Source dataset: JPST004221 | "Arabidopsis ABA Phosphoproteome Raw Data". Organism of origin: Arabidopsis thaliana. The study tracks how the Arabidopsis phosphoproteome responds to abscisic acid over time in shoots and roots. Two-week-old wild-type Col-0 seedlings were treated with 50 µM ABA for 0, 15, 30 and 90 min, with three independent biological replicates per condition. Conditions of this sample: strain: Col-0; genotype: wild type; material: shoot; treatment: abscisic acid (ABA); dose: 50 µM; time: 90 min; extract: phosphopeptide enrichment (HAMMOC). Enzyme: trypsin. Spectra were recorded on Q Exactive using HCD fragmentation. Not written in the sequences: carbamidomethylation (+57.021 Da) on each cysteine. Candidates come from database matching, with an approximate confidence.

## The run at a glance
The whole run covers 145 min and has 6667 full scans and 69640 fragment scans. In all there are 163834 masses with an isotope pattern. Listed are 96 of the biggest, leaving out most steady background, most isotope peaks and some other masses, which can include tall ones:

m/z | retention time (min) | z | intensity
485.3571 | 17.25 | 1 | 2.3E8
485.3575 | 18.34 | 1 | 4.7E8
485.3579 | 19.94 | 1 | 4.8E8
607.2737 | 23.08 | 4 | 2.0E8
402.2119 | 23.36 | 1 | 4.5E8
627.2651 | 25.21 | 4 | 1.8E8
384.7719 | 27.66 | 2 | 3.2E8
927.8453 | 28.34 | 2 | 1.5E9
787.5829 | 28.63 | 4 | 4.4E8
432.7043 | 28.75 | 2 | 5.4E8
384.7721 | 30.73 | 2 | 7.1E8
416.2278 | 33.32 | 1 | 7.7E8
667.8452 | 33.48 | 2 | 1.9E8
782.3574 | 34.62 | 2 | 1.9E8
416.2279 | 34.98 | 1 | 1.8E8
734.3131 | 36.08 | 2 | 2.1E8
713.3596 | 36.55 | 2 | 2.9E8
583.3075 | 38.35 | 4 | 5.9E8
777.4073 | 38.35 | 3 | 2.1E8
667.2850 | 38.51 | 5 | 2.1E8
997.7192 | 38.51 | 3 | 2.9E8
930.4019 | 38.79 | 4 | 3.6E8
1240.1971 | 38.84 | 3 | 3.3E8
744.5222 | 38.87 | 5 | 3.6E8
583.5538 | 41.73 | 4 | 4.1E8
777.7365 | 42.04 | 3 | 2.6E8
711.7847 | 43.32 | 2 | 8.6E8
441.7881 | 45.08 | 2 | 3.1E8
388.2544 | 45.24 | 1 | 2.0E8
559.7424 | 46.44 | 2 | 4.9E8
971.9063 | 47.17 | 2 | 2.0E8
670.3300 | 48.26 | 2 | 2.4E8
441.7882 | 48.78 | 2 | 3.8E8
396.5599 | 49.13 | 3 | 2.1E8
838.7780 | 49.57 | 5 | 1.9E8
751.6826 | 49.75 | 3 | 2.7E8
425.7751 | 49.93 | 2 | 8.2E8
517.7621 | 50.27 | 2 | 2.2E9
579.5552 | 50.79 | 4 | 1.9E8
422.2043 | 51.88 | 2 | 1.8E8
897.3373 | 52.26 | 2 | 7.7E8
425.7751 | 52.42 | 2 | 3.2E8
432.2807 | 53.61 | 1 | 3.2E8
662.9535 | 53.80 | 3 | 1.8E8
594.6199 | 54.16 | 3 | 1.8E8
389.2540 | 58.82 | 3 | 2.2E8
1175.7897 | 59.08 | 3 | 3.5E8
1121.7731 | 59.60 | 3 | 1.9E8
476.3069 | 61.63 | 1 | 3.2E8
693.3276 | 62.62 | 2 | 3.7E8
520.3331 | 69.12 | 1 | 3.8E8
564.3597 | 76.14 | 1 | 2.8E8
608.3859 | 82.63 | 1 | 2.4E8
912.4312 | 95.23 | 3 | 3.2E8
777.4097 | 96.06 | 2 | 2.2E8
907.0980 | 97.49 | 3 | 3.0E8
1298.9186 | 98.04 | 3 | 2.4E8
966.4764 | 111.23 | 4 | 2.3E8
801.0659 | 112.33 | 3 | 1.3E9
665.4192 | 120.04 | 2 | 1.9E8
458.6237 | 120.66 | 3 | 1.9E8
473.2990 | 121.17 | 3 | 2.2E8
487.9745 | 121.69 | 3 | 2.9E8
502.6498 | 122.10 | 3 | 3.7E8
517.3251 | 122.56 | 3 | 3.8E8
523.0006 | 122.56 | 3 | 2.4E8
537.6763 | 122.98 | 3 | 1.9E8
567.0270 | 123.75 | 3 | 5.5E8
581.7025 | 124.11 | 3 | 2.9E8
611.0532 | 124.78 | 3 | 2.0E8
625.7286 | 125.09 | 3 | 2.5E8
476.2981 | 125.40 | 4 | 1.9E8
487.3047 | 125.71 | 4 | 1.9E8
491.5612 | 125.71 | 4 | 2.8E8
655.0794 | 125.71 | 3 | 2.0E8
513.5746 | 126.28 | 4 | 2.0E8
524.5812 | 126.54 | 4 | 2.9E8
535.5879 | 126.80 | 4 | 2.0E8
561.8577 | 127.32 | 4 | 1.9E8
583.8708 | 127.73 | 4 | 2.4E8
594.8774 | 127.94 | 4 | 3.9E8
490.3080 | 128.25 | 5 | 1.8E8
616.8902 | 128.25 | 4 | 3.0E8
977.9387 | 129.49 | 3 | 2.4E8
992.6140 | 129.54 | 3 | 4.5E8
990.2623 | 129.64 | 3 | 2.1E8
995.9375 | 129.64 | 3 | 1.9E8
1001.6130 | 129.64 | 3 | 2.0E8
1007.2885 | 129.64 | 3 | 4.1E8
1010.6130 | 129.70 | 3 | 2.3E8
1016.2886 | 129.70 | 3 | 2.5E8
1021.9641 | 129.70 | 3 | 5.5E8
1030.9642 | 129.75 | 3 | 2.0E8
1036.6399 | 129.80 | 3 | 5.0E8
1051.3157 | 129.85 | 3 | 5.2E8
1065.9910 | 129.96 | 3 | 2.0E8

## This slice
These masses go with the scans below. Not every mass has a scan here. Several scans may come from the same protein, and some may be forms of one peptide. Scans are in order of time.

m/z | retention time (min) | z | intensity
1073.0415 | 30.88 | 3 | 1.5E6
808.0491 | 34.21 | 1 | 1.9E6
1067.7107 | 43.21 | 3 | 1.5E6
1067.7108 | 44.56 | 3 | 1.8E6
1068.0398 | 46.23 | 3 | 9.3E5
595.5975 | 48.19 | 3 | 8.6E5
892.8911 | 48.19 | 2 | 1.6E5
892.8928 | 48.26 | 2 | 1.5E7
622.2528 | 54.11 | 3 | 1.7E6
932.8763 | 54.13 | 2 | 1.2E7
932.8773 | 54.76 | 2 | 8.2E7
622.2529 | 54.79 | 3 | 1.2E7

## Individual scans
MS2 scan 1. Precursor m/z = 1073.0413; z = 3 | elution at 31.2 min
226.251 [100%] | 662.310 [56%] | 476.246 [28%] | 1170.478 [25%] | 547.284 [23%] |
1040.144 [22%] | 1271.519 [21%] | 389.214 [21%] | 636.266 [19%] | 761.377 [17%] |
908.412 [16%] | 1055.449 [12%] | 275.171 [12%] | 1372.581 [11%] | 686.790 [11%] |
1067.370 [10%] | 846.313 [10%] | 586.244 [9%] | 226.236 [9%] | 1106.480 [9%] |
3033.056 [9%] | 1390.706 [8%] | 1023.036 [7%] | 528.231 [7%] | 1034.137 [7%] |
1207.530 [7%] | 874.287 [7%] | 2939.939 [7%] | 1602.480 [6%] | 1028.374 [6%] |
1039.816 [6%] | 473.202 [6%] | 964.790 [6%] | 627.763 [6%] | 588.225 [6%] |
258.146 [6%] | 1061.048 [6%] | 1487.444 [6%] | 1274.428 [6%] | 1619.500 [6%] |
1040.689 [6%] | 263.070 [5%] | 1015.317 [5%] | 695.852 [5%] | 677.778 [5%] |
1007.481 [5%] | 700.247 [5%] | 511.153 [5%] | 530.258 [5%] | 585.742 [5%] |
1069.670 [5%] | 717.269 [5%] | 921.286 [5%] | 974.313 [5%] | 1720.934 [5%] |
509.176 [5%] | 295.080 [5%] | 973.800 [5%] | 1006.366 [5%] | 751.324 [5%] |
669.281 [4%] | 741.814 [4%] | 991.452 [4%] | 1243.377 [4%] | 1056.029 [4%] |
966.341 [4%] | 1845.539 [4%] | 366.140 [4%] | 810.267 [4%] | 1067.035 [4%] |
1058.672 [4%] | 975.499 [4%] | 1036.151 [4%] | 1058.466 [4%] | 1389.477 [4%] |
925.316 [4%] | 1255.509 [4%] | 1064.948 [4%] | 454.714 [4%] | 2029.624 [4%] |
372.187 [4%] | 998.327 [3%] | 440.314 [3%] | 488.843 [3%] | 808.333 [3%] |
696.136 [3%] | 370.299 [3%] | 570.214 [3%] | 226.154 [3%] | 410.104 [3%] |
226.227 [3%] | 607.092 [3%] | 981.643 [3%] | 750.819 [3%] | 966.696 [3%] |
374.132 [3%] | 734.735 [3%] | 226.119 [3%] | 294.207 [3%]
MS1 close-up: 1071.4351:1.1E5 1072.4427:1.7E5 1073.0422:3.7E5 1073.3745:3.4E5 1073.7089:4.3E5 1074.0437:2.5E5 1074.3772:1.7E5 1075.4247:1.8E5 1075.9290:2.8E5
Annotation:
mz,ion
275.171,y2 +QK
389.214,y3 +N
476.246,y4 +S
547.284,y5 +A
662.310,y6 +D
761.377,y7 +V
908.412,y8 +M(ox)
454.714,y8^2
1055.449,y9 +M(ox)
528.231,y9^2
1170.478,y10 +D
585.742,y10^2
1271.519,y11 +T
636.266,y11^2
1372.581,y12 +T
686.790,y12^2
750.819,y13^2 +Q
808.333,y14^2 +D
473.202,b5
588.225,b6 +D
717.269,b7 +E
846.313,b8 +E
1243.377,b11 +S(ph)DD
1487.444,b13 +ED
1602.480,b14 +D
1845.539,b16 +DQ
258.146,y2-NH3
372.187,y3-NH3
530.258,y5-NH3
991.452,y9-CH4SO
1106.480,y10-CH4SO
1207.530,y11-CH4SO
677.778,y12-H2O^2
741.814,y13-H2O^2
570.214,b6-H2O
700.247,b7-NH3
1274.428,b12-H3PO4
1619.500,b15-H3PO4
2029.624,b18-H2O
1067.035,precursor-H2O^3
1067.370,precursor-NH3^3
263.070,internal DM(ox)
295.080,internal M(ox)M(ox)
374.132,internal SNGD
410.104,internal DM(ox)M(ox)
509.176,internal DM(ox)M(ox)V
511.153,internal TDM(ox)M(ox)
751.324,y13^2 M+1
Assignment: VSNGDDEES(ph)DDEDDDQTTDM(ox)M(ox)VDASNQK
ID confidence: 99%
Source protein: Pre-rRNA-processing protein TSR2 (At5g27990, A0A5S9YA62)

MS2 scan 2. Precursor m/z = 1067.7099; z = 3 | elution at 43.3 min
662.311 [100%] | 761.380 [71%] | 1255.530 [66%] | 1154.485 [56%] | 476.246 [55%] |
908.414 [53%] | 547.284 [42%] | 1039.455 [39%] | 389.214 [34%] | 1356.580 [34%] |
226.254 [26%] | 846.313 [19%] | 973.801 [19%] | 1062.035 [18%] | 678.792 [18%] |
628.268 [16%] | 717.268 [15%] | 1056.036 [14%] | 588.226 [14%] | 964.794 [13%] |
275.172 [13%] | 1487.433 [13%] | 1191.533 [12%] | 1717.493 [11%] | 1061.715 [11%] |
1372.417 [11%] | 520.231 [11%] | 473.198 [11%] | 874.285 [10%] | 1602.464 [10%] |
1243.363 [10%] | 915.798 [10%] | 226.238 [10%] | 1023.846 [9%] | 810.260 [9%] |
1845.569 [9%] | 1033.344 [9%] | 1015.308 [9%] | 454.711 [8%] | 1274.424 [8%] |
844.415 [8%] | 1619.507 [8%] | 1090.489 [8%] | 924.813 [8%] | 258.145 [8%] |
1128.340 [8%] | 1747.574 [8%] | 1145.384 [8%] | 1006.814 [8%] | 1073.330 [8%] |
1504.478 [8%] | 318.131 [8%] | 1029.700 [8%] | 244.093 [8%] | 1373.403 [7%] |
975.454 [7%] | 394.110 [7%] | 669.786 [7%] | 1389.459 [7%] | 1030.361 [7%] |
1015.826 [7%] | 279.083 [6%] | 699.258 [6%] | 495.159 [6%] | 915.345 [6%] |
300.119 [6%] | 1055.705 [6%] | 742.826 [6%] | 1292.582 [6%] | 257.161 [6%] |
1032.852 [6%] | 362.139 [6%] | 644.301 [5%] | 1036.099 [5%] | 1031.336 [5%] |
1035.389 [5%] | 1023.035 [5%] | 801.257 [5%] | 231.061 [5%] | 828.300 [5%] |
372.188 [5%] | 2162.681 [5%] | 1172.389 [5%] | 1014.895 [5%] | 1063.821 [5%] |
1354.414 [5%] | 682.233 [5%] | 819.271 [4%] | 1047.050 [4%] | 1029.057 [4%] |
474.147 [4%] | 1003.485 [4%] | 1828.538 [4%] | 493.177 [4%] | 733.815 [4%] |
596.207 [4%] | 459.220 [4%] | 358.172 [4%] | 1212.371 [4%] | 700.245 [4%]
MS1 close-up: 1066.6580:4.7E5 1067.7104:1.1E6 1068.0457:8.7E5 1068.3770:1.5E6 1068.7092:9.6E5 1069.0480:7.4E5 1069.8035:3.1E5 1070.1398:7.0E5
Compared with scan 1, this peptide measures about 15.99 Da lighter. Recurring here: scan 1's y2, y3, y4, y5, y6, y7, y8 and y8^2. Shifted by that mass, divided by the ion's charge: that scan's y9 to 1039.455, y9^2 to 520.231, y10 to 1154.485, y11 to 1255.530, y11^2 to 628.268.
Annotation:
mz,ion
275.172,y2 +QK
389.214,y3 +N
476.246,y4 +S
547.284,y5 +A
662.311,y6 +D
761.380,y7 +V
908.414,y8 +M(ox)
454.711,y8^2
1039.455,y9 +M
520.231,y9^2
1154.485,y10 +D
1255.530,y11 +T
628.268,y11^2
1356.580,y12 +T
678.792,y12^2
742.826,y13^2 +Q
358.172,b4
473.198,b5 +D
588.226,b6 +D
717.268,b7 +E
846.313,b8 +E
1128.340,b10 +S(ph)D
1243.363,b11 +D
1372.417,b12 +E
1487.433,b13 +D
1602.464,b14 +D
1717.493,b15 +D
2162.681,b19
257.161,y2-H2O
258.145,y2-NH3
372.188,y3-NH3
459.220,y4-NH3
644.301,y6-H2O
844.415,y8-CH4SO
975.454,y9-CH4SO
1090.489,y10-CH4SO
1191.533,y11-CH4SO
1292.582,y12-CH4SO
669.786,y12-H2O^2
733.815,y13-H2O^2
699.258,b7-H2O
700.245,b7-NH3
828.300,b8-H2O
1030.361,b10-H3PO4
1145.384,b11-H3PO4
1274.424,b12-H3PO4
1389.459,b13-H3PO4
1504.478,b14-H3PO4
1619.507,b15-H3PO4
1747.574,b16-H3PO4
1061.715,precursor-H2O^3
1062.035,precursor-NH3^3
231.061,internal DD
244.093,internal DQ
279.083,internal MM(ox)
300.119,internal TTD-H2O
318.131,internal TTD
362.139,internal M(ox)VD
394.110,internal DMM(ox)
474.147,internal DDDQ
493.177,internal DMM(ox)V
495.159,internal TDMM(ox)
Assignment: VSNGDDEES(ph)DDEDDDQTTDMM(ox)VDASNQK
ID confidence: 99%
Source protein: Pre-rRNA-processing protein TSR2 (At5g27990, A0A5S9YA62)

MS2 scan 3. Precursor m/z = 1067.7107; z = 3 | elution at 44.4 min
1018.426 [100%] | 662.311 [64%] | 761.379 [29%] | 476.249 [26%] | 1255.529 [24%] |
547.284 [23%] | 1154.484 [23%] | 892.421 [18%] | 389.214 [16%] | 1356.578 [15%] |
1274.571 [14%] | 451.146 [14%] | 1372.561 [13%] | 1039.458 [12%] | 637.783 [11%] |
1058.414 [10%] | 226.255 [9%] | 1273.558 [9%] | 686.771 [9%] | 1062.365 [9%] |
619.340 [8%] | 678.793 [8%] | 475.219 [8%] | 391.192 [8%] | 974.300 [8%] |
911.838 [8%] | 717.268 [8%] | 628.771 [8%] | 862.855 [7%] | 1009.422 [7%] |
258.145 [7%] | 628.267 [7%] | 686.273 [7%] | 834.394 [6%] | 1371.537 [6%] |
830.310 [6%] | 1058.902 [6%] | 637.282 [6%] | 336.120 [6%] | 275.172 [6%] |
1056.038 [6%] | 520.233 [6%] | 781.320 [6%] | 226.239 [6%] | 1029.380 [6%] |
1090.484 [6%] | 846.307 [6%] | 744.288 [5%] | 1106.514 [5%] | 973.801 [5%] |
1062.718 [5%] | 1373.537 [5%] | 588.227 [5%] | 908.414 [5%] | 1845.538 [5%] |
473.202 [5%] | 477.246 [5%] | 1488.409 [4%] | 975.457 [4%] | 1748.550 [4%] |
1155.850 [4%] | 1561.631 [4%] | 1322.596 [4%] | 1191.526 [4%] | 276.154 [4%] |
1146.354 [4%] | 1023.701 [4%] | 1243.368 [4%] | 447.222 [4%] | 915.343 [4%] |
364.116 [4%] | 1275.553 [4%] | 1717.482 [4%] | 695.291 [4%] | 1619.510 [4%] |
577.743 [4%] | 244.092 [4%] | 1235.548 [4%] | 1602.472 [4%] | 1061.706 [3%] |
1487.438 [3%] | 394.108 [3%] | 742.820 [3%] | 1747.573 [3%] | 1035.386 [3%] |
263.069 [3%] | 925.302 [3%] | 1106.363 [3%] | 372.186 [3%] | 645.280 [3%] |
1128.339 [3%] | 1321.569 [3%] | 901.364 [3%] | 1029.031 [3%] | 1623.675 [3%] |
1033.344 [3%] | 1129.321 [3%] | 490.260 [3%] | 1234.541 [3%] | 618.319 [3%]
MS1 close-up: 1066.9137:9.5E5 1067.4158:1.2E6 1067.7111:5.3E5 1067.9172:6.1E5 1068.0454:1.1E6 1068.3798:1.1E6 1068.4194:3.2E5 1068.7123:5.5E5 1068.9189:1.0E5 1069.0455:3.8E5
Same precursor as scan 2. A modification may sit on another residue here, which would move the fragments between the two sites. Shared peaks include scan 2's y9, y9^2, y10, y11, y11^2, y12, y12^2 and y13^2.
Annotation:
mz,ion
275.172,y2 +QK
389.214,y3 +N
476.249,y4 +S
547.284,y5 +A
662.311,y6 +D
761.379,y7 +V
892.421,y8 +M
1039.458,y9 +M(ox)
520.233,y9^2
1154.484,y10 +D
577.743,y10^2
1255.529,y11 +T
628.267,y11^2
1356.578,y12 +T
678.793,y12^2
742.820,y13^2 +Q
473.202,b5
588.227,b6 +D
717.268,b7 +E
846.307,b8 +E
1128.339,b10 +S(ph)D
1243.368,b11 +D
1487.438,b13 +ED
1602.472,b14 +D
1717.482,b15 +D
1845.538,b16 +Q
258.145,y2-NH3
372.186,y3-NH3
645.280,y6-NH3
975.457,y9-CH4SO
1090.484,y10-CH4SO
1191.526,y11-CH4SO
915.343,b9-H3PO4
1619.510,b15-H3PO4
1747.573,b16-H3PO4
1061.706,precursor-H2O^3
244.092,internal DQ
263.069,internal DM(ox)
364.116,internal TDM(ox)
394.108,internal DM(ox)M
628.771,y11^2 M+1
Assignment: VSNGDDEES(ph)DDEDDDQTTDM(ox)MVDASNQK
ID confidence: 90%
Lower-ranked matches: VSNGDDEES(ph)DDEDDDQTTDMM(ox)VDASNQK - 5%
Positional isomers that this scan does not fully resolve.
Source protein: Pre-rRNA-processing protein TSR2 (At5g27990, A0A5S9YA62)

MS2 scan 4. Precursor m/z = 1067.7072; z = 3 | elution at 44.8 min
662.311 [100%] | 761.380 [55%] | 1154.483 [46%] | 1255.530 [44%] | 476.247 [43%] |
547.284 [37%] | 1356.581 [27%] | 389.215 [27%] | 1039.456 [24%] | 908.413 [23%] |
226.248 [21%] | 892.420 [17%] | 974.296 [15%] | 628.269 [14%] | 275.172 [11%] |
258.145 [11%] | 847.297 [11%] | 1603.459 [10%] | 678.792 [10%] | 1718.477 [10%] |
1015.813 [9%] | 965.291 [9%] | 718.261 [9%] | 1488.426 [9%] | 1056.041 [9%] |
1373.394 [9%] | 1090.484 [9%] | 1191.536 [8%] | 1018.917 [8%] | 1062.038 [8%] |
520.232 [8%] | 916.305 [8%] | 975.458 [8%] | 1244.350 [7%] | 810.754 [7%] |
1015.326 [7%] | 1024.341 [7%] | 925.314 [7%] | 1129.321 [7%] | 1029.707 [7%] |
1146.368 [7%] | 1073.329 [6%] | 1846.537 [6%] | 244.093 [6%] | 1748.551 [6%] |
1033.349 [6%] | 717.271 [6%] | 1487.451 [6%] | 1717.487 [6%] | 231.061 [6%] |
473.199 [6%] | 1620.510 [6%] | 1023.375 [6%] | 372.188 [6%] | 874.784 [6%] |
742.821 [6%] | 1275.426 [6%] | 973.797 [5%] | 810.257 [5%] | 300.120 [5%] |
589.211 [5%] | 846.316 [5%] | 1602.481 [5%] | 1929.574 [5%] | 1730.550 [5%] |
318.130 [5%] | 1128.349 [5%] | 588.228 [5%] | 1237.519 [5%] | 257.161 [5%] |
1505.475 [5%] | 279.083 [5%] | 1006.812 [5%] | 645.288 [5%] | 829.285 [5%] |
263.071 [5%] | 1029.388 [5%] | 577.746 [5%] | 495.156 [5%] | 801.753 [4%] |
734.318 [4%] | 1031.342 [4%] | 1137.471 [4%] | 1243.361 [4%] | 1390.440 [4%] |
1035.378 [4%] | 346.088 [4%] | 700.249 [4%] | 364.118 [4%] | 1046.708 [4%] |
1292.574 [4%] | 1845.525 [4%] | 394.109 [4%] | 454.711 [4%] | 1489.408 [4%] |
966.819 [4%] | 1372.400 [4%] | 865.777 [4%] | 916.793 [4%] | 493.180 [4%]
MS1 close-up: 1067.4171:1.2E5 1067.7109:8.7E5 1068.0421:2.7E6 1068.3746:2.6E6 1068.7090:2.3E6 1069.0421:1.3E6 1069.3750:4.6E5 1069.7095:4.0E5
The same precursor as scan 2. Shared peaks include scan 2's y9, y9^2, y10, y11, y11^2, y12, y12^2 and y13^2.
Annotation:
mz,ion
275.172,y2 +QK
389.215,y3 +N
476.247,y4 +S
547.284,y5 +A
662.311,y6 +D
761.380,y7 +V
908.413,y8 +M(ox)
454.711,y8^2
1039.456,y9 +M
520.232,y9^2
1154.483,y10 +D
577.746,y10^2
1255.530,y11 +T
628.269,y11^2
1356.581,y12 +T
678.792,y12^2
742.821,y13^2 +Q
473.199,b5
588.228,b6 +D
717.271,b7 +E
846.316,b8 +E
1243.361,b11 +S(ph)DD
1372.400,b12 +E
1717.487,b15 +DDD
257.161,y2-H2O
258.145,y2-NH3
372.188,y3-NH3
645.288,y6-NH3
975.458,y9-CH4SO
1090.484,y10-CH4SO
1191.536,y11-CH4SO
1237.519,y11-H2O
1292.574,y12-CH4SO
700.249,b7-NH3
829.285,b8-NH3
1929.574,b17-NH3
1062.038,precursor-NH3^3
231.061,internal DD
244.093,internal DQ
279.083,internal MM(ox)
300.120,internal TTD-H2O
318.130,internal TTD
346.088,internal DDD
394.109,internal DMM(ox)
493.180,internal DMM(ox)V
495.156,internal TDMM(ox)
1718.477,b15 M+1
Assignment: VSNGDDEES(ph)DDEDDDQTTDMM(ox)VDASNQK
ID confidence: 50%
Lower-ranked matches: VSNGDDEES(ph)DDEDDDQTTDM(ox)MVDASNQK - 50%
Positional isomers that this scan does not fully resolve.
Source protein: Pre-rRNA-processing protein TSR2 (At5g27990, A0A5S9YA62)

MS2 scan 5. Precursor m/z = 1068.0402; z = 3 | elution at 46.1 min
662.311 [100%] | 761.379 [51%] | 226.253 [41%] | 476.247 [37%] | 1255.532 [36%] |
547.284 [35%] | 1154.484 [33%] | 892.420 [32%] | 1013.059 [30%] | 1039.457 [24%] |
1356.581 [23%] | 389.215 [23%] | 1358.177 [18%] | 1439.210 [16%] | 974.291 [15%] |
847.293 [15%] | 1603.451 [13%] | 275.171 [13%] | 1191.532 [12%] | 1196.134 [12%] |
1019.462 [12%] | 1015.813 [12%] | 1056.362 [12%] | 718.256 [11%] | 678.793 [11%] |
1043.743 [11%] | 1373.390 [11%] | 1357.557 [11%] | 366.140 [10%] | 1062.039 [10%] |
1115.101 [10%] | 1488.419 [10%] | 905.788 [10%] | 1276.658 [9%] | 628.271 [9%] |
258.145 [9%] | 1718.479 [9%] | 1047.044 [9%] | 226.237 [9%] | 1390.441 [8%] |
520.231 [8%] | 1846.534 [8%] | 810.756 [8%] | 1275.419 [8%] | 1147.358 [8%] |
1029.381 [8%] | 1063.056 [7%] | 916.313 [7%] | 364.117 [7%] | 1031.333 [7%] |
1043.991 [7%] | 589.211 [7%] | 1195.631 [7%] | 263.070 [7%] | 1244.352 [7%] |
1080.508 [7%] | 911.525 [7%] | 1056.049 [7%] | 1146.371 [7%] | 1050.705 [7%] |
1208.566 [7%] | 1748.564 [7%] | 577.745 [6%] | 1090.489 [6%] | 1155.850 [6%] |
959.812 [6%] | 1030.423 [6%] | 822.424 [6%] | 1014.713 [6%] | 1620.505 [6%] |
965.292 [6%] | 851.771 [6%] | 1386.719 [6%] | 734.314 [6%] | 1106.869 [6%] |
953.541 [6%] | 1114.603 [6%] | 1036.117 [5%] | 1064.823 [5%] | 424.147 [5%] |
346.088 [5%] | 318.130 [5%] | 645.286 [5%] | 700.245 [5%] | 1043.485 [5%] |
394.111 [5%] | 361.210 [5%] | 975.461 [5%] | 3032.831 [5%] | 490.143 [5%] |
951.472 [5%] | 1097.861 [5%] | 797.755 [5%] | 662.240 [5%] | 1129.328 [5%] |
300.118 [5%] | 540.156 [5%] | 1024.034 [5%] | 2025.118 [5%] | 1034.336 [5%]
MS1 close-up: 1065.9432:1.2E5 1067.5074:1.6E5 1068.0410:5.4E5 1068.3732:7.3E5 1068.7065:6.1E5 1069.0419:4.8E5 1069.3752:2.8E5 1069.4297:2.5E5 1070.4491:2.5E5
Relative to scan 3, the neutral mass is about 0.99 Da heavier. The peaks in common include scan 3's y9, y9^2, y10, y10^2, y11, y11^2, y12 and y12^2. Shifted by that mass: scan 3's b10 to 1129.328, b11 to 1244.352, b13 to 1488.419, b14 to 1603.451, b15 to 1718.479.
Annotation:
mz,ion
275.171,y2 +QK
389.215,y3 +N
476.247,y4 +S
547.284,y5 +A
662.311,y6 +D
761.379,y7 +V
1039.457,y9 +MM(ox)
520.231,y9^2
1154.484,y10 +D
577.745,y10^2
1255.532,y11 +T
628.271,y11^2
1356.581,y12 +T
678.793,y12^2
1129.328,b10
1244.352,b11 +D
1373.390,b12 +E
1488.419,b13 +D
1603.451,b14 +D
1718.479,b15 +D
1846.534,b16 +Q
258.145,y2-NH3
645.286,y6-NH3
975.461,y9-CH4SO
1090.489,y10-CH4SO
1191.532,y11-CH4SO
734.314,y13-NH3^2
700.245,b7-H3PO4
916.313,b9-H3PO4
1146.371,b11-H3PO4
1275.419,b12-H3PO4
1390.441,b13-H3PO4
1620.505,b15-H3PO4
1748.564,b16-H3PO4
1062.039,precursor-H2O^3
300.118,internal TTD-H2O
318.130,internal TTD
346.088,internal DDD
394.111,internal DMM(ox)
Assignment: VS(ph)N(deam)GDDEESDDEDDDQTTDMM(ox)VDASNQK
ID confidence: 90%
Source protein: Pre-rRNA-processing protein TSR2 (At5g27990, A0A5S9YA62)

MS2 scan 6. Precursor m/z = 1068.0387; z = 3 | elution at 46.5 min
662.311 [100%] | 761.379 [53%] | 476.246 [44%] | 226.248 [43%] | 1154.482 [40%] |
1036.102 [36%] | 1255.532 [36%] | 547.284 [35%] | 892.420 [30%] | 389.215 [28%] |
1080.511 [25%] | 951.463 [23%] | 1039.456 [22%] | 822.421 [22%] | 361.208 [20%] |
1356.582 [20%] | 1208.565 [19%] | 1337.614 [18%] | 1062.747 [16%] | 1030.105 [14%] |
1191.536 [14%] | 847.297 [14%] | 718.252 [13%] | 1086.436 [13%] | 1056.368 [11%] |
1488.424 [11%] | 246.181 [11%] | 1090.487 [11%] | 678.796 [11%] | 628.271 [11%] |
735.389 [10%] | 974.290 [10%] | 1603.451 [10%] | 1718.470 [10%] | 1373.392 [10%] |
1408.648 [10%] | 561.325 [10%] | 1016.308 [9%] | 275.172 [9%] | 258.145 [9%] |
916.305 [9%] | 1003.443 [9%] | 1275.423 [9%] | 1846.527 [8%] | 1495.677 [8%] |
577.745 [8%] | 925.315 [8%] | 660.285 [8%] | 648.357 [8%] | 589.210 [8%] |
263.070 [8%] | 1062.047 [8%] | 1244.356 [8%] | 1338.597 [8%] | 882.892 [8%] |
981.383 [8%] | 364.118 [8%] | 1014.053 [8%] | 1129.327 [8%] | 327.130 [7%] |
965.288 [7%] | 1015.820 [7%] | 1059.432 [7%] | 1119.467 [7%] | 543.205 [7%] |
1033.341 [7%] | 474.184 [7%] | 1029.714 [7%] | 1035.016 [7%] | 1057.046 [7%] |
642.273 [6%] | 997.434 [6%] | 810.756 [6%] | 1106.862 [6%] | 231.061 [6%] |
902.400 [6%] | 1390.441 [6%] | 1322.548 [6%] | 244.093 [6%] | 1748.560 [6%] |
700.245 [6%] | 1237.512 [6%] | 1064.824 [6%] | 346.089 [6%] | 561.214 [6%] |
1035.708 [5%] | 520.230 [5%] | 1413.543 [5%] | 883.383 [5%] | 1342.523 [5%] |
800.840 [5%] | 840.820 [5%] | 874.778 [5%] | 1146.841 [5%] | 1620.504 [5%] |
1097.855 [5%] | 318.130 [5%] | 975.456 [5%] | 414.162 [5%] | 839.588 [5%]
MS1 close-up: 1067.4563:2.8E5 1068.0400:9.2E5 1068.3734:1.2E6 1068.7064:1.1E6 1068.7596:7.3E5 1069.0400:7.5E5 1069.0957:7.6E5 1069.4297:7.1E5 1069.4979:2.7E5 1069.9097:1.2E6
The same precursor as scan 5 and at about the same time. A modification may sit on another residue here, which would move the fragments between the two sites. The peaks in common include scan 5's y9, y9^2, y10, y10^2, y11, y11^2, y12 and y12^2.
Annotation:
mz,ion
275.172,y2 +QK
389.215,y3 +N
476.246,y4 +S
547.284,y5 +A
662.311,y6 +D
761.379,y7 +V
892.420,y8 +M
1039.456,y9 +M(ox)
520.230,y9^2
1154.482,y10 +D
577.745,y10^2
1255.532,y11 +T
628.271,y11^2
1356.582,y12 +T
678.796,y12^2
1035.016,y27^3
1129.327,b10
1244.356,b11 +D
1373.392,b12 +E
1488.424,b13 +D
1603.451,b14 +D
1718.470,b15 +D
1846.527,b16 +Q
258.145,y2-NH3
975.456,y9-CH4SO
1090.487,y10-CH4SO
1191.536,y11-CH4SO
1237.512,y11-H2O
700.245,b7-H3PO4
1275.423,b12-H3PO4
1390.441,b13-H3PO4
1620.504,b15-H3PO4
1748.560,b16-H3PO4
231.061,internal DD
244.093,internal DQ
263.070,internal DM(ox)
318.130,internal TTD
346.089,internal DDD
364.118,internal TDM(ox)
Assignment: VS(ph)N(deam)GDDEESDDEDDDQTTDM(ox)MVDASNQK
ID confidence: 90%
Source protein: Pre-rRNA-processing protein TSR2 (At5g27990, A0A5S9YA62)

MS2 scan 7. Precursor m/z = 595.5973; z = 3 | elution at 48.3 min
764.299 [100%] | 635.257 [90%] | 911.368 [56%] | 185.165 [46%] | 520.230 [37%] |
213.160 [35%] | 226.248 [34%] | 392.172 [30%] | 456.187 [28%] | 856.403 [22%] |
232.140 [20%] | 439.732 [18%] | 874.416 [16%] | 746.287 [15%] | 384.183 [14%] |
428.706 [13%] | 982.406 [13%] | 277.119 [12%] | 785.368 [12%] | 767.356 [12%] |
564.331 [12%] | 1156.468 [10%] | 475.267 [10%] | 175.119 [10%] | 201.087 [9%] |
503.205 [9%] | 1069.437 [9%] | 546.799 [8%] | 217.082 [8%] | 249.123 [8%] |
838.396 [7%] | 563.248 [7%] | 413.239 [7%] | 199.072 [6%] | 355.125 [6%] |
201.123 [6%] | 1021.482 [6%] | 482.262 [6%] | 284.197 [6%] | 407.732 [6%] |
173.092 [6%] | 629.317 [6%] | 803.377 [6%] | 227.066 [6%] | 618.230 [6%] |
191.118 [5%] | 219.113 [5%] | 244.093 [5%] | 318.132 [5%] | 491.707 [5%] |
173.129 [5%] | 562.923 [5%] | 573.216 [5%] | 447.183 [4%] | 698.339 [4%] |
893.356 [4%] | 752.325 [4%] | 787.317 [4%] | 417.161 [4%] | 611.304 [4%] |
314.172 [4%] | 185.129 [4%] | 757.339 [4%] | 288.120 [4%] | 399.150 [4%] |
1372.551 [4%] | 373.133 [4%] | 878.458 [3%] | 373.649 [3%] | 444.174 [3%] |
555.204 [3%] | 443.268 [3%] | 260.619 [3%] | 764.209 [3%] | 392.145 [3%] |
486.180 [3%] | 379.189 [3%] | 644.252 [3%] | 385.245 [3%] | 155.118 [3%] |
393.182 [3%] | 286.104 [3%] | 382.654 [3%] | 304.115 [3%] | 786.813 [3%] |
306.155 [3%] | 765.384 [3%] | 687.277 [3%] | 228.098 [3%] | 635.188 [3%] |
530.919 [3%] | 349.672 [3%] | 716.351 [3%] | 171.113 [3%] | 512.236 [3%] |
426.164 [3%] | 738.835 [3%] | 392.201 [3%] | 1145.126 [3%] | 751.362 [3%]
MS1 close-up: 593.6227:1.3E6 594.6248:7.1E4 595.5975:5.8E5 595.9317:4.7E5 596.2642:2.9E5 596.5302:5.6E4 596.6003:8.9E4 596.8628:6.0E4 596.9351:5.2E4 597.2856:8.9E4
Annotation:
mz,ion
175.119,y1 +R
232.140,y2 +G
392.172,y3 +C
520.230,y4 +Q
260.619,y4^2
635.257,y5 +D
318.132,y5^2
764.299,y6 +E
382.654,y6^2
911.368,y7 +F
456.187,y7^2
982.406,y8 +A
491.707,y8^2
1069.437,y9 +S
1156.468,y10 +S
1372.551,y12 +SE
786.813,y14^2 +AE
213.160,b2 +VL
284.197,b3 +A
413.239,b4 +E
629.317,b6 +SE
716.351,b7 +S
803.377,b8 +S
874.416,b9 +A
1021.482,b10 +F
503.205,y4-NH3
618.230,y5-NH3
746.287,y6-H2O
373.649,y6-H2O^2
893.356,y7-H2O
447.183,y7-H2O^2
482.262,b5-H2O
611.304,b6-H2O
698.339,b7-H2O
785.368,b8-H2O
856.403,b9-H2O
185.165,a2
385.245,a4
173.092,internal AE-CO
185.129,internal LA
191.118,internal AF-CO
199.072,internal ES-H2O
201.087,internal AE
217.082,internal ES
219.113,internal AF
244.093,internal DQ
249.123,internal FE-CO
277.119,internal FE
286.104,internal SES-H2O
288.120,internal AES
304.115,internal SES
314.172,internal LAE
355.125,internal EDQ-H2O
373.133,internal EDQ
392.145,internal FED
417.161,internal AESE
787.317,y14^2 M+1
Assignment: VLAESESSAFEDQCGR
ID confidence: 99%
Source protein: Beta carbonic anhydrase 2, chloroplastic (BCA2, P42737)

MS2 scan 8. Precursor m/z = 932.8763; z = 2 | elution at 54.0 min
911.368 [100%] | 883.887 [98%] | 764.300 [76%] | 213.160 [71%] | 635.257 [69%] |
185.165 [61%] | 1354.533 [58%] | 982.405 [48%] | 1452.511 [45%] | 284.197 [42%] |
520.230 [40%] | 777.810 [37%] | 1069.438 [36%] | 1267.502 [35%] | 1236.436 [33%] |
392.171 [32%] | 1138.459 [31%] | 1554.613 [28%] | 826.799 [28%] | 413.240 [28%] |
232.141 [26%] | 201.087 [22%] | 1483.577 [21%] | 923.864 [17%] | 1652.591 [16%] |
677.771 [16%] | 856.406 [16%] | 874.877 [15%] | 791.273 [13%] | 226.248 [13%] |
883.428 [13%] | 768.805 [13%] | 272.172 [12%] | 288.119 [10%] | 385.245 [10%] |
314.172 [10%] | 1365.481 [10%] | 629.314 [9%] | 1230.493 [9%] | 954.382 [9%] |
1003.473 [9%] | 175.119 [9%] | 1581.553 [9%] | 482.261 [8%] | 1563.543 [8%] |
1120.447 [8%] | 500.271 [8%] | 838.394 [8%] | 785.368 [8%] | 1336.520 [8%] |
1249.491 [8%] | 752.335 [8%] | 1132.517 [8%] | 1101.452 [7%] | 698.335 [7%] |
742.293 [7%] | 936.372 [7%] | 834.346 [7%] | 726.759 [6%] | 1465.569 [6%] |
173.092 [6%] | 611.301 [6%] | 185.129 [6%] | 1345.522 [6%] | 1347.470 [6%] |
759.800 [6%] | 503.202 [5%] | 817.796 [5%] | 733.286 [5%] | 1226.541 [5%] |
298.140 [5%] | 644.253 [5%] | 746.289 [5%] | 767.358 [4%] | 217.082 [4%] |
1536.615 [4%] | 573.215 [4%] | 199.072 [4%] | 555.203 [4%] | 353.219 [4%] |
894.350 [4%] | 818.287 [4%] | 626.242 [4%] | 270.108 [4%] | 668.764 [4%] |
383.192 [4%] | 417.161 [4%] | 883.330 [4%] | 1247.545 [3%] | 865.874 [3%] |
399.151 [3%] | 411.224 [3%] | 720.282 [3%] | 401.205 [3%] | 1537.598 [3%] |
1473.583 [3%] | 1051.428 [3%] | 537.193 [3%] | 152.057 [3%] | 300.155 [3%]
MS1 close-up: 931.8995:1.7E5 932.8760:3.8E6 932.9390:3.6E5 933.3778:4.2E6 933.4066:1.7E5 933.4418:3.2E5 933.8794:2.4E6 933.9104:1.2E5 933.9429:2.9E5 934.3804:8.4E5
Relative to scan 7, this peptide measures about 79.97 Da heavier. The peaks in common include scan 7's y2, y3, y4, y5, y6, y7, y8 and y9. Moved by the same mass, divided by the ion's charge: that scan's b9 to 954.382, b10 to 1101.452, y10 to 1236.436, y12 to 1452.511, y14^2 to 826.799.
Annotation:
mz,ion
175.119,y1 +R
232.141,y2 +G
392.171,y3 +C
520.230,y4 +Q
635.257,y5 +D
764.300,y6 +E
911.368,y7 +F
982.405,y8 +A
1069.438,y9 +S
1236.436,y10 +S(ph)
1365.481,y11 +E
1452.511,y12 +S
726.759,y12^2
1581.553,y13 +E
791.273,y13^2
1652.591,y14 +A
826.799,y14^2
213.160,b2 +VL
284.197,b3 +A
413.240,b4 +E
500.271,b5 +S
629.314,b6 +E
954.382,b9 +S(ph)SA
1101.452,b10 +F
1230.493,b11 +E
1345.522,b12 +D
1473.583,b13 +Q
503.202,y4-NH3
746.289,y6-H2O
894.350,y7-NH3
1051.428,y9-H2O
1138.459,y10-H3PO4
1267.502,y11-H3PO4
1347.470,y11-H2O
1354.533,y12-H3PO4
677.771,y12-H3PO4^2
1483.577,y13-H3PO4
1563.543,y13-H2O
742.293,y13-H3PO4^2
1554.613,y14-H3PO4
777.810,y14-H3PO4^2
817.796,y14-H2O^2
818.287,y14-NH3^2
834.346,y15-H3PO4^2
482.261,b5-H2O
611.301,b6-H2O
698.335,b7-H3PO4
785.368,b8-H3PO4
856.406,b9-H3PO4
936.372,b9-H2O
1003.473,b10-H3PO4
1132.517,b11-H3PO4
1247.545,b12-H3PO4
185.165,a2
385.245,a4
883.887,precursor-H3PO4^2
923.864,precursor-H2O^2
173.092,internal AE-CO
185.129,internal LA
199.072,internal ES-H2O
201.087,internal AE
217.082,internal ES
270.108,internal AES-H2O
288.119,internal AES
314.172,internal LAE
401.205,internal LAES
417.161,internal AESE
Assignment: VLAESES(ph)SAFEDQCGR
ID confidence: 99%
Source protein: Beta carbonic anhydrase 2, chloroplastic (BCA2, P42737)

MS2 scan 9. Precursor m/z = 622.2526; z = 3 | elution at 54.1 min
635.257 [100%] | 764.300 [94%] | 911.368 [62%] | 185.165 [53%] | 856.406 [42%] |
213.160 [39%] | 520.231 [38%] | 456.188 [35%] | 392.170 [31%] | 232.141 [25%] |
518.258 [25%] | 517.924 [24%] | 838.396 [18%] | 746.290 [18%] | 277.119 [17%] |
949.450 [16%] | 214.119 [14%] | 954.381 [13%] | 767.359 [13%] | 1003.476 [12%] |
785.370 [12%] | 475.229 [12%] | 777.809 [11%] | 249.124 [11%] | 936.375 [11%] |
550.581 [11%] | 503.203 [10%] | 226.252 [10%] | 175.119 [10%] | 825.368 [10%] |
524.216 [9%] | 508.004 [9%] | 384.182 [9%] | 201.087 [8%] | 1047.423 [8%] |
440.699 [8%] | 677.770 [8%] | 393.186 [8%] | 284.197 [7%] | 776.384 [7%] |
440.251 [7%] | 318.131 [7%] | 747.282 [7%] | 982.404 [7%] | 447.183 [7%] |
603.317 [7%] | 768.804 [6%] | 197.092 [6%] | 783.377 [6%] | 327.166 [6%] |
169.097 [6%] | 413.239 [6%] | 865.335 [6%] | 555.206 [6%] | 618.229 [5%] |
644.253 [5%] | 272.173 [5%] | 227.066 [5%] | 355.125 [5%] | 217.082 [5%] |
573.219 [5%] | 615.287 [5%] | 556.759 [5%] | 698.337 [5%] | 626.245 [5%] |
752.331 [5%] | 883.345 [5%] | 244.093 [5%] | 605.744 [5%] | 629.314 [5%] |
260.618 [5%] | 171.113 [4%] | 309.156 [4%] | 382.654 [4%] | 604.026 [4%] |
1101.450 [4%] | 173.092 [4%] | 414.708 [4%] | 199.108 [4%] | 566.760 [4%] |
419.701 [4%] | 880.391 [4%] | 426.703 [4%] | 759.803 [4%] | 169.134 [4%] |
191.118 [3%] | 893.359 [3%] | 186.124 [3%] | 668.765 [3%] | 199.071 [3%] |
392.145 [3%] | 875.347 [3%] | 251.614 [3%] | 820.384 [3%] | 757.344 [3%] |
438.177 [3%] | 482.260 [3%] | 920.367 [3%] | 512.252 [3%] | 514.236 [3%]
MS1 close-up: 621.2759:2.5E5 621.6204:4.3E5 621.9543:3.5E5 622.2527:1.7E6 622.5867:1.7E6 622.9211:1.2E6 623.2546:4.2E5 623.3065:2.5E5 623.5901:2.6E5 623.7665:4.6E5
The same neutral mass as scan 8, at another charge and at about the same time. The peaks in common include scan 8's y1, y2, y3, y4, y5, y6, y7 and y8.
Annotation:
mz,ion
175.119,y1 +R
232.141,y2 +G
392.170,y3 +C
520.231,y4 +Q
260.618,y4^2
635.257,y5 +D
318.131,y5^2
764.300,y6 +E
382.654,y6^2
911.368,y7 +F
456.188,y7^2
982.404,y8 +A
213.160,b2 +VL
284.197,b3 +A
413.239,b4 +E
629.314,b6 +SE
883.345,b8 +S(ph)S
954.381,b9 +A
1101.450,b10 +F
503.203,y4-NH3
618.229,y5-NH3
746.290,y6-H2O
893.359,y7-H2O
447.183,y7-H2O^2
677.770,y12-H3PO4^2
777.809,y14-H3PO4^2
482.260,b5-H2O
698.337,b7-H3PO4
785.370,b8-H3PO4
865.335,b8-H2O
856.406,b9-H3PO4
936.375,b9-H2O
1003.476,b10-H3PO4
185.165,a2
173.092,internal AE-CO
199.071,internal ES-H2O
201.087,internal AE
217.082,internal ES
244.093,internal DQ
249.124,internal FE-CO
277.119,internal FE
392.145,internal FED
Assignment: VLAESES(ph)SAFEDQCGR
ID confidence: 90%
Lower-ranked matches: VLAES(ph)ESSAFEDQCGR - 5%
Positional isomers that this scan does not fully resolve.
Source protein: Beta carbonic anhydrase 2, chloroplastic (BCA2, P42737)

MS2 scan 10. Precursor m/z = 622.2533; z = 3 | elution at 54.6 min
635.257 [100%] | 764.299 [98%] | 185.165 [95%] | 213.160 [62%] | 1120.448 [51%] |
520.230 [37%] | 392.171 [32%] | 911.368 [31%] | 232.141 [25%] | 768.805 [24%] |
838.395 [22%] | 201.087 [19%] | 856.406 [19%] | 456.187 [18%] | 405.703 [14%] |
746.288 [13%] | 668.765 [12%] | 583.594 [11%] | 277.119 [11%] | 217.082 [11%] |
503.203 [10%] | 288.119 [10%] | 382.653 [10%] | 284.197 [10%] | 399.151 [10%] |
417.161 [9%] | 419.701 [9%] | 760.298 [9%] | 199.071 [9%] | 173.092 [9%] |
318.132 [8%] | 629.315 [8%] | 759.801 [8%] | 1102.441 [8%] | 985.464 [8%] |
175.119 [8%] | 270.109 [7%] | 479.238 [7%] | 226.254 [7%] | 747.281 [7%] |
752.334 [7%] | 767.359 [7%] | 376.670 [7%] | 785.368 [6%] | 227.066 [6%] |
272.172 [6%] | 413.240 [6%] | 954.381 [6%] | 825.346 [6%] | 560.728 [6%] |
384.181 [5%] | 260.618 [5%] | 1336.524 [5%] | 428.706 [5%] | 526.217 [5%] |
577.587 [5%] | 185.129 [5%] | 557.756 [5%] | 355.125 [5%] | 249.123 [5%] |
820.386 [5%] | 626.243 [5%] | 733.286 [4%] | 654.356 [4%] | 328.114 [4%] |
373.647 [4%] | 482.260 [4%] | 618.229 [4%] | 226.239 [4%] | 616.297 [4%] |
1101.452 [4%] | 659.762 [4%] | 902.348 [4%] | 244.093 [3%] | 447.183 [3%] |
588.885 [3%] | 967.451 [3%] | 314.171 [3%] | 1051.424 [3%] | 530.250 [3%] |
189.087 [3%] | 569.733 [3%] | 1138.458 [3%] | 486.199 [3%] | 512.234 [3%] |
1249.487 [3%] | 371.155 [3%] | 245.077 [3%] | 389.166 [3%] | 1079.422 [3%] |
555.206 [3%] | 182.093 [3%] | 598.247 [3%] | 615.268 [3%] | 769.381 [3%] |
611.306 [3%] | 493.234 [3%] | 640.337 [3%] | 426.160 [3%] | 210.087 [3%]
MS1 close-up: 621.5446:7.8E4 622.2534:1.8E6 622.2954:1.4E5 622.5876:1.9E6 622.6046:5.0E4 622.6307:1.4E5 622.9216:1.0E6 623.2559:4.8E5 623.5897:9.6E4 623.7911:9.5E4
Same neutral mass as scan 8, at another charge. A modification may sit on another residue here, which would move the fragments between the two sites. Shared peaks include that scan's b10, y1, y2, y3, y4, y5, y6 and y7.
Annotation:
mz,ion
175.119,y1 +R
232.141,y2 +G
392.171,y3 +C
520.230,y4 +Q
260.618,y4^2
635.257,y5 +D
318.132,y5^2
764.299,y6 +E
382.653,y6^2
911.368,y7 +F
456.187,y7^2
213.160,b2 +VL
284.197,b3 +A
413.240,b4 +E
629.315,b6 +SE
954.381,b9 +SS(ph)A
1101.452,b10 +F
503.203,y4-NH3
618.229,y5-NH3
746.288,y6-H2O
373.647,y6-H2O^2
447.183,y7-H2O^2
1051.424,y9-H3PO4
526.217,y9-H3PO4^2
1138.458,y10-H3PO4
569.733,y10-H3PO4^2
482.260,b5-H2O
611.306,b6-H2O
785.368,b8-H3PO4
856.406,b9-H3PO4
185.165,a2
173.092,internal AE-CO
185.129,internal LA
189.087,internal ES-CO
199.071,internal ES-H2O
201.087,internal AE
217.082,internal ES
227.066,internal ED-H2O
244.093,internal DQ
245.077,internal ED
249.123,internal FE-CO
270.109,internal AES-H2O
277.119,internal FE
288.119,internal AES
314.171,internal LAE
417.161,internal AESE
Assignment: VLAESESS(ph)AFEDQCGR
ID confidence: 80%
Lower-ranked matches: VLAESES(ph)SAFEDQCGR - 15%
Positional isomers that this scan does not fully resolve.
Source protein: Beta carbonic anhydrase 2, chloroplastic (BCA2, P42737)

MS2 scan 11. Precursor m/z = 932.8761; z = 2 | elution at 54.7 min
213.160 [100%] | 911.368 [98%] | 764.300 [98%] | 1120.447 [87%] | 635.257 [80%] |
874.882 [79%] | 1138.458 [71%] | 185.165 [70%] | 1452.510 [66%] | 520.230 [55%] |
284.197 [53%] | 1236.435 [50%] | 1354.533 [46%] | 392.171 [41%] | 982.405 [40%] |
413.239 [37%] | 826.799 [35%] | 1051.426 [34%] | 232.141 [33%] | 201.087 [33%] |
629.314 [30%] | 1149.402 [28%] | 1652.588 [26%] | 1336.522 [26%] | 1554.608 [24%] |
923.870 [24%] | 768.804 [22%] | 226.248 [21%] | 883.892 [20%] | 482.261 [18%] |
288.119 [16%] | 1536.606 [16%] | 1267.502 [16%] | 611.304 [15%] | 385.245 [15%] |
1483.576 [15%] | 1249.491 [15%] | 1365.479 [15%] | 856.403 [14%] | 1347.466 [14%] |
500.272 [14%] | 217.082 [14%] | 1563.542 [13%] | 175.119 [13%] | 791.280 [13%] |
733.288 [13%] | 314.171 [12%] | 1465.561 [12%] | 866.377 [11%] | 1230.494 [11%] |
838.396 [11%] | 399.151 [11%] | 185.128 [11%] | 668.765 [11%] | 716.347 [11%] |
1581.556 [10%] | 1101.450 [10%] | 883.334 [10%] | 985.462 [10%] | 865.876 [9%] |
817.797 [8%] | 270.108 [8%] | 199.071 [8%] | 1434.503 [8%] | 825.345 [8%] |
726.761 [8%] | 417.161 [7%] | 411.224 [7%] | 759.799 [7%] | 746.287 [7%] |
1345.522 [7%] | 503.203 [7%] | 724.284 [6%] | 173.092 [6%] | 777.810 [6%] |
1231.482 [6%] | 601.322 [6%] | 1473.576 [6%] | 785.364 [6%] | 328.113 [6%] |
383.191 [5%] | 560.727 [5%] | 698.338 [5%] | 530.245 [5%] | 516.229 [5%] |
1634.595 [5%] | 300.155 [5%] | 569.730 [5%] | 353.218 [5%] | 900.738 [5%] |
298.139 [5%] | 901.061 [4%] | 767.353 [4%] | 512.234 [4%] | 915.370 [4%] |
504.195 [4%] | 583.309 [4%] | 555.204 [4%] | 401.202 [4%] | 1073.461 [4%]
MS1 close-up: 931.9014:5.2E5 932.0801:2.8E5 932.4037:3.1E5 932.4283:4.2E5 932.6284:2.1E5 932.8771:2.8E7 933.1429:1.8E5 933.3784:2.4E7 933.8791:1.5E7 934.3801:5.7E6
The same precursor as scan 8. A modification may sit on another residue here, which would move the fragments between the two sites. Shared peaks include that scan's y10, y11, y12, y12^2, y13, y13^2, y14 and y14^2.
Annotation:
mz,ion
175.119,y1 +R
232.141,y2 +G
392.171,y3 +C
520.230,y4 +Q
635.257,y5 +D
764.300,y6 +E
911.368,y7 +F
982.405,y8 +A
1149.402,y9 +S(ph)
1236.435,y10 +S
1365.479,y11 +E
1452.510,y12 +S
726.761,y12^2
1581.556,y13 +E
791.280,y13^2
1652.588,y14 +A
826.799,y14^2
213.160,b2 +VL
284.197,b3 +A
413.239,b4 +E
500.272,b5 +S
629.314,b6 +E
716.347,b7 +S
1101.450,b10 +S(ph)AF
1230.494,b11 +E
1345.522,b12 +D
1473.576,b13 +Q
503.203,y4-NH3
746.287,y6-H2O
1051.426,y9-H3PO4
1138.458,y10-H3PO4
569.730,y10-H3PO4^2
1267.502,y11-H3PO4
1347.466,y11-H2O
1354.533,y12-H3PO4
1434.503,y12-H2O
1483.576,y13-H3PO4
1563.542,y13-H2O
1554.608,y14-H3PO4
777.810,y14-H3PO4^2
817.797,y14-H2O^2
482.261,b5-H2O
611.304,b6-H2O
698.338,b7-H2O
785.364,b8-H3PO4
856.403,b9-H3PO4
185.165,a2
385.245,a4
601.322,a6
1073.461,a10
883.892,precursor-H3PO4^2
923.870,precursor-H2O^2
173.092,internal AE-CO
185.128,internal LA
199.071,internal ES-H2O
201.087,internal AE
217.082,internal ES
270.108,internal AES-H2O
288.119,internal AES
314.171,internal LAE
401.202,internal LAES
417.161,internal AESE
Assignment: VLAESESS(ph)AFEDQCGR
ID confidence: 99%
Source protein: Beta carbonic anhydrase 2, chloroplastic (BCA2, P42737)

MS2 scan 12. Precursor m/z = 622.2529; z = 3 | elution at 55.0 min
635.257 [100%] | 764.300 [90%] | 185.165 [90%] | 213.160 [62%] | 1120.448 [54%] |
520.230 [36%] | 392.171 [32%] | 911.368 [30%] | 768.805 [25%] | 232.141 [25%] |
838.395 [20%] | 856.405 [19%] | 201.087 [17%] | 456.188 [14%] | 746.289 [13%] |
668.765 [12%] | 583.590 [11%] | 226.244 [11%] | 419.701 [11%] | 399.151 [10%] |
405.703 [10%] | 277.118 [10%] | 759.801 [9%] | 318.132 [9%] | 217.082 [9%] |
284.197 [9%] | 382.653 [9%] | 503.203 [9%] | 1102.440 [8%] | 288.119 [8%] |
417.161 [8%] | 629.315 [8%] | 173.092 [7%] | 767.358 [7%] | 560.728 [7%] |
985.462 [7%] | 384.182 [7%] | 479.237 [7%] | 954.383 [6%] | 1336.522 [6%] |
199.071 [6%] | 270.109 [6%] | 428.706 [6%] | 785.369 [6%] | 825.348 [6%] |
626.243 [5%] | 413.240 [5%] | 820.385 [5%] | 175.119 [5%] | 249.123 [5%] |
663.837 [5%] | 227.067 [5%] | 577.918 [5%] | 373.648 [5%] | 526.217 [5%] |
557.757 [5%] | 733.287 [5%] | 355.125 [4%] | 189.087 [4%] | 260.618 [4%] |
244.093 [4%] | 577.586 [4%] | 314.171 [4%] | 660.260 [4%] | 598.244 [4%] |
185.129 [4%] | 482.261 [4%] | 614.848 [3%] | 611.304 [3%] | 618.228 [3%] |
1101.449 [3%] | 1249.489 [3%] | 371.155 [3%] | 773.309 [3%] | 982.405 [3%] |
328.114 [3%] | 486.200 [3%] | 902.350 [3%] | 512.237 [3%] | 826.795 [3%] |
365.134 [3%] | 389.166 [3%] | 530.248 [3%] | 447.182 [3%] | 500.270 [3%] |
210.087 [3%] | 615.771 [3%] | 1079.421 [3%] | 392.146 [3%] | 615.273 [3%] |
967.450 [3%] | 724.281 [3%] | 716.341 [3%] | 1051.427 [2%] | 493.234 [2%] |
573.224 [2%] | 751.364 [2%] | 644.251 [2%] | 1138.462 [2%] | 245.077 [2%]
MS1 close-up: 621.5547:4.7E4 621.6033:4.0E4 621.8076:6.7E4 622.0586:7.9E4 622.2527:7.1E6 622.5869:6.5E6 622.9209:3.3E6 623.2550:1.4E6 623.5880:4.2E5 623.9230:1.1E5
The same neutral mass as scan 11, in a different charge state and at about the same time. Recurring here: scan 11's y2, y3, y4, y5, y6, y7, y8 and y14^2.
Annotation:
mz,ion
175.119,y1 +R
232.141,y2 +G
392.171,y3 +C
520.230,y4 +Q
260.618,y4^2
635.257,y5 +D
318.132,y5^2
764.300,y6 +E
382.653,y6^2
911.368,y7 +F
456.188,y7^2
982.405,y8 +A
826.795,y14^2
213.160,b2 +VL
284.197,b3 +A
413.240,b4 +E
500.270,b5 +S
629.315,b6 +E
716.341,b7 +S
954.383,b9 +S(ph)A
1101.449,b10 +F
503.203,y4-NH3
618.228,y5-NH3
746.289,y6-H2O
373.648,y6-H2O^2
447.182,y7-H2O^2
1051.427,y9-H3PO4
526.217,y9-H3PO4^2
1138.462,y10-H3PO4
482.261,b5-H2O
611.304,b6-H2O
785.369,b8-H3PO4
856.405,b9-H3PO4
185.165,a2
173.092,internal AE-CO
185.129,internal LA
189.087,internal ES-CO
199.071,internal ES-H2O
201.087,internal AE
217.082,internal ES
227.067,internal ED-H2O
244.093,internal DQ
245.077,internal ED
249.123,internal FE-CO
270.109,internal AES-H2O
277.118,internal FE
288.119,internal AES
314.171,internal LAE
392.146,internal FED
417.161,internal AESE
Assignment: VLAESESS(ph)AFEDQCGR
ID confidence: 90%
Lower-ranked matches: VLAESES(ph)SAFEDQCGR - 10%
Positional isomers that this scan does not fully resolve.
Source protein: Beta carbonic anhydrase 2, chloroplastic (BCA2, P42737)

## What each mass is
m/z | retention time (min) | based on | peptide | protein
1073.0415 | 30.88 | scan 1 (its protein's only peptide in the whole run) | VSNGDDEES(ph)DDEDDDQTTDM(ox)M(ox)VDASNQK | Pre-rRNA-processing protein TSR2 (A0A5S9YA62) (rests on one peptide)
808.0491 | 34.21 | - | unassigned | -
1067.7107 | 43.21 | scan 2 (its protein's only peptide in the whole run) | VSNGDDEES(ph)DDEDDDQTTDMM(ox)VDASNQK | Pre-rRNA-processing protein TSR2 (A0A5S9YA62) (rests on one peptide)
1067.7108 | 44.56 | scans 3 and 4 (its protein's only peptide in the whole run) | VSNGDDEES(ph)DDEDDDQTTDM(ox)MVDASNQK (site uncertain) | Pre-rRNA-processing protein TSR2 (A0A5S9YA62) (rests on one peptide)
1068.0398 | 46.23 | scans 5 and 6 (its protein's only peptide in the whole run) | VS(ph)N(deam)GDDEESDDEDDDQTTDMM(ox)VDASNQK | Pre-rRNA-processing protein TSR2 (A0A5S9YA62) (rests on one peptide)
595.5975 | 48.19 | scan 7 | VLAESESSAFEDQCGR | BCA2
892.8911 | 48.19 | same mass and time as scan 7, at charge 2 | VLAESESSAFEDQCGR | BCA2
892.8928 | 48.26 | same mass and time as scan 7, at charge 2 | VLAESESSAFEDQCGR | BCA2
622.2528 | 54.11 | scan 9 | VLAESES(ph)SAFEDQCGR (site uncertain) | BCA2
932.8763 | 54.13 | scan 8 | VLAESES(ph)SAFEDQCGR | BCA2
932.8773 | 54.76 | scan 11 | VLAESESS(ph)AFEDQCGR | BCA2
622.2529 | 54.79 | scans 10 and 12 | VLAESESS(ph)AFEDQCGR (site uncertain) | BCA2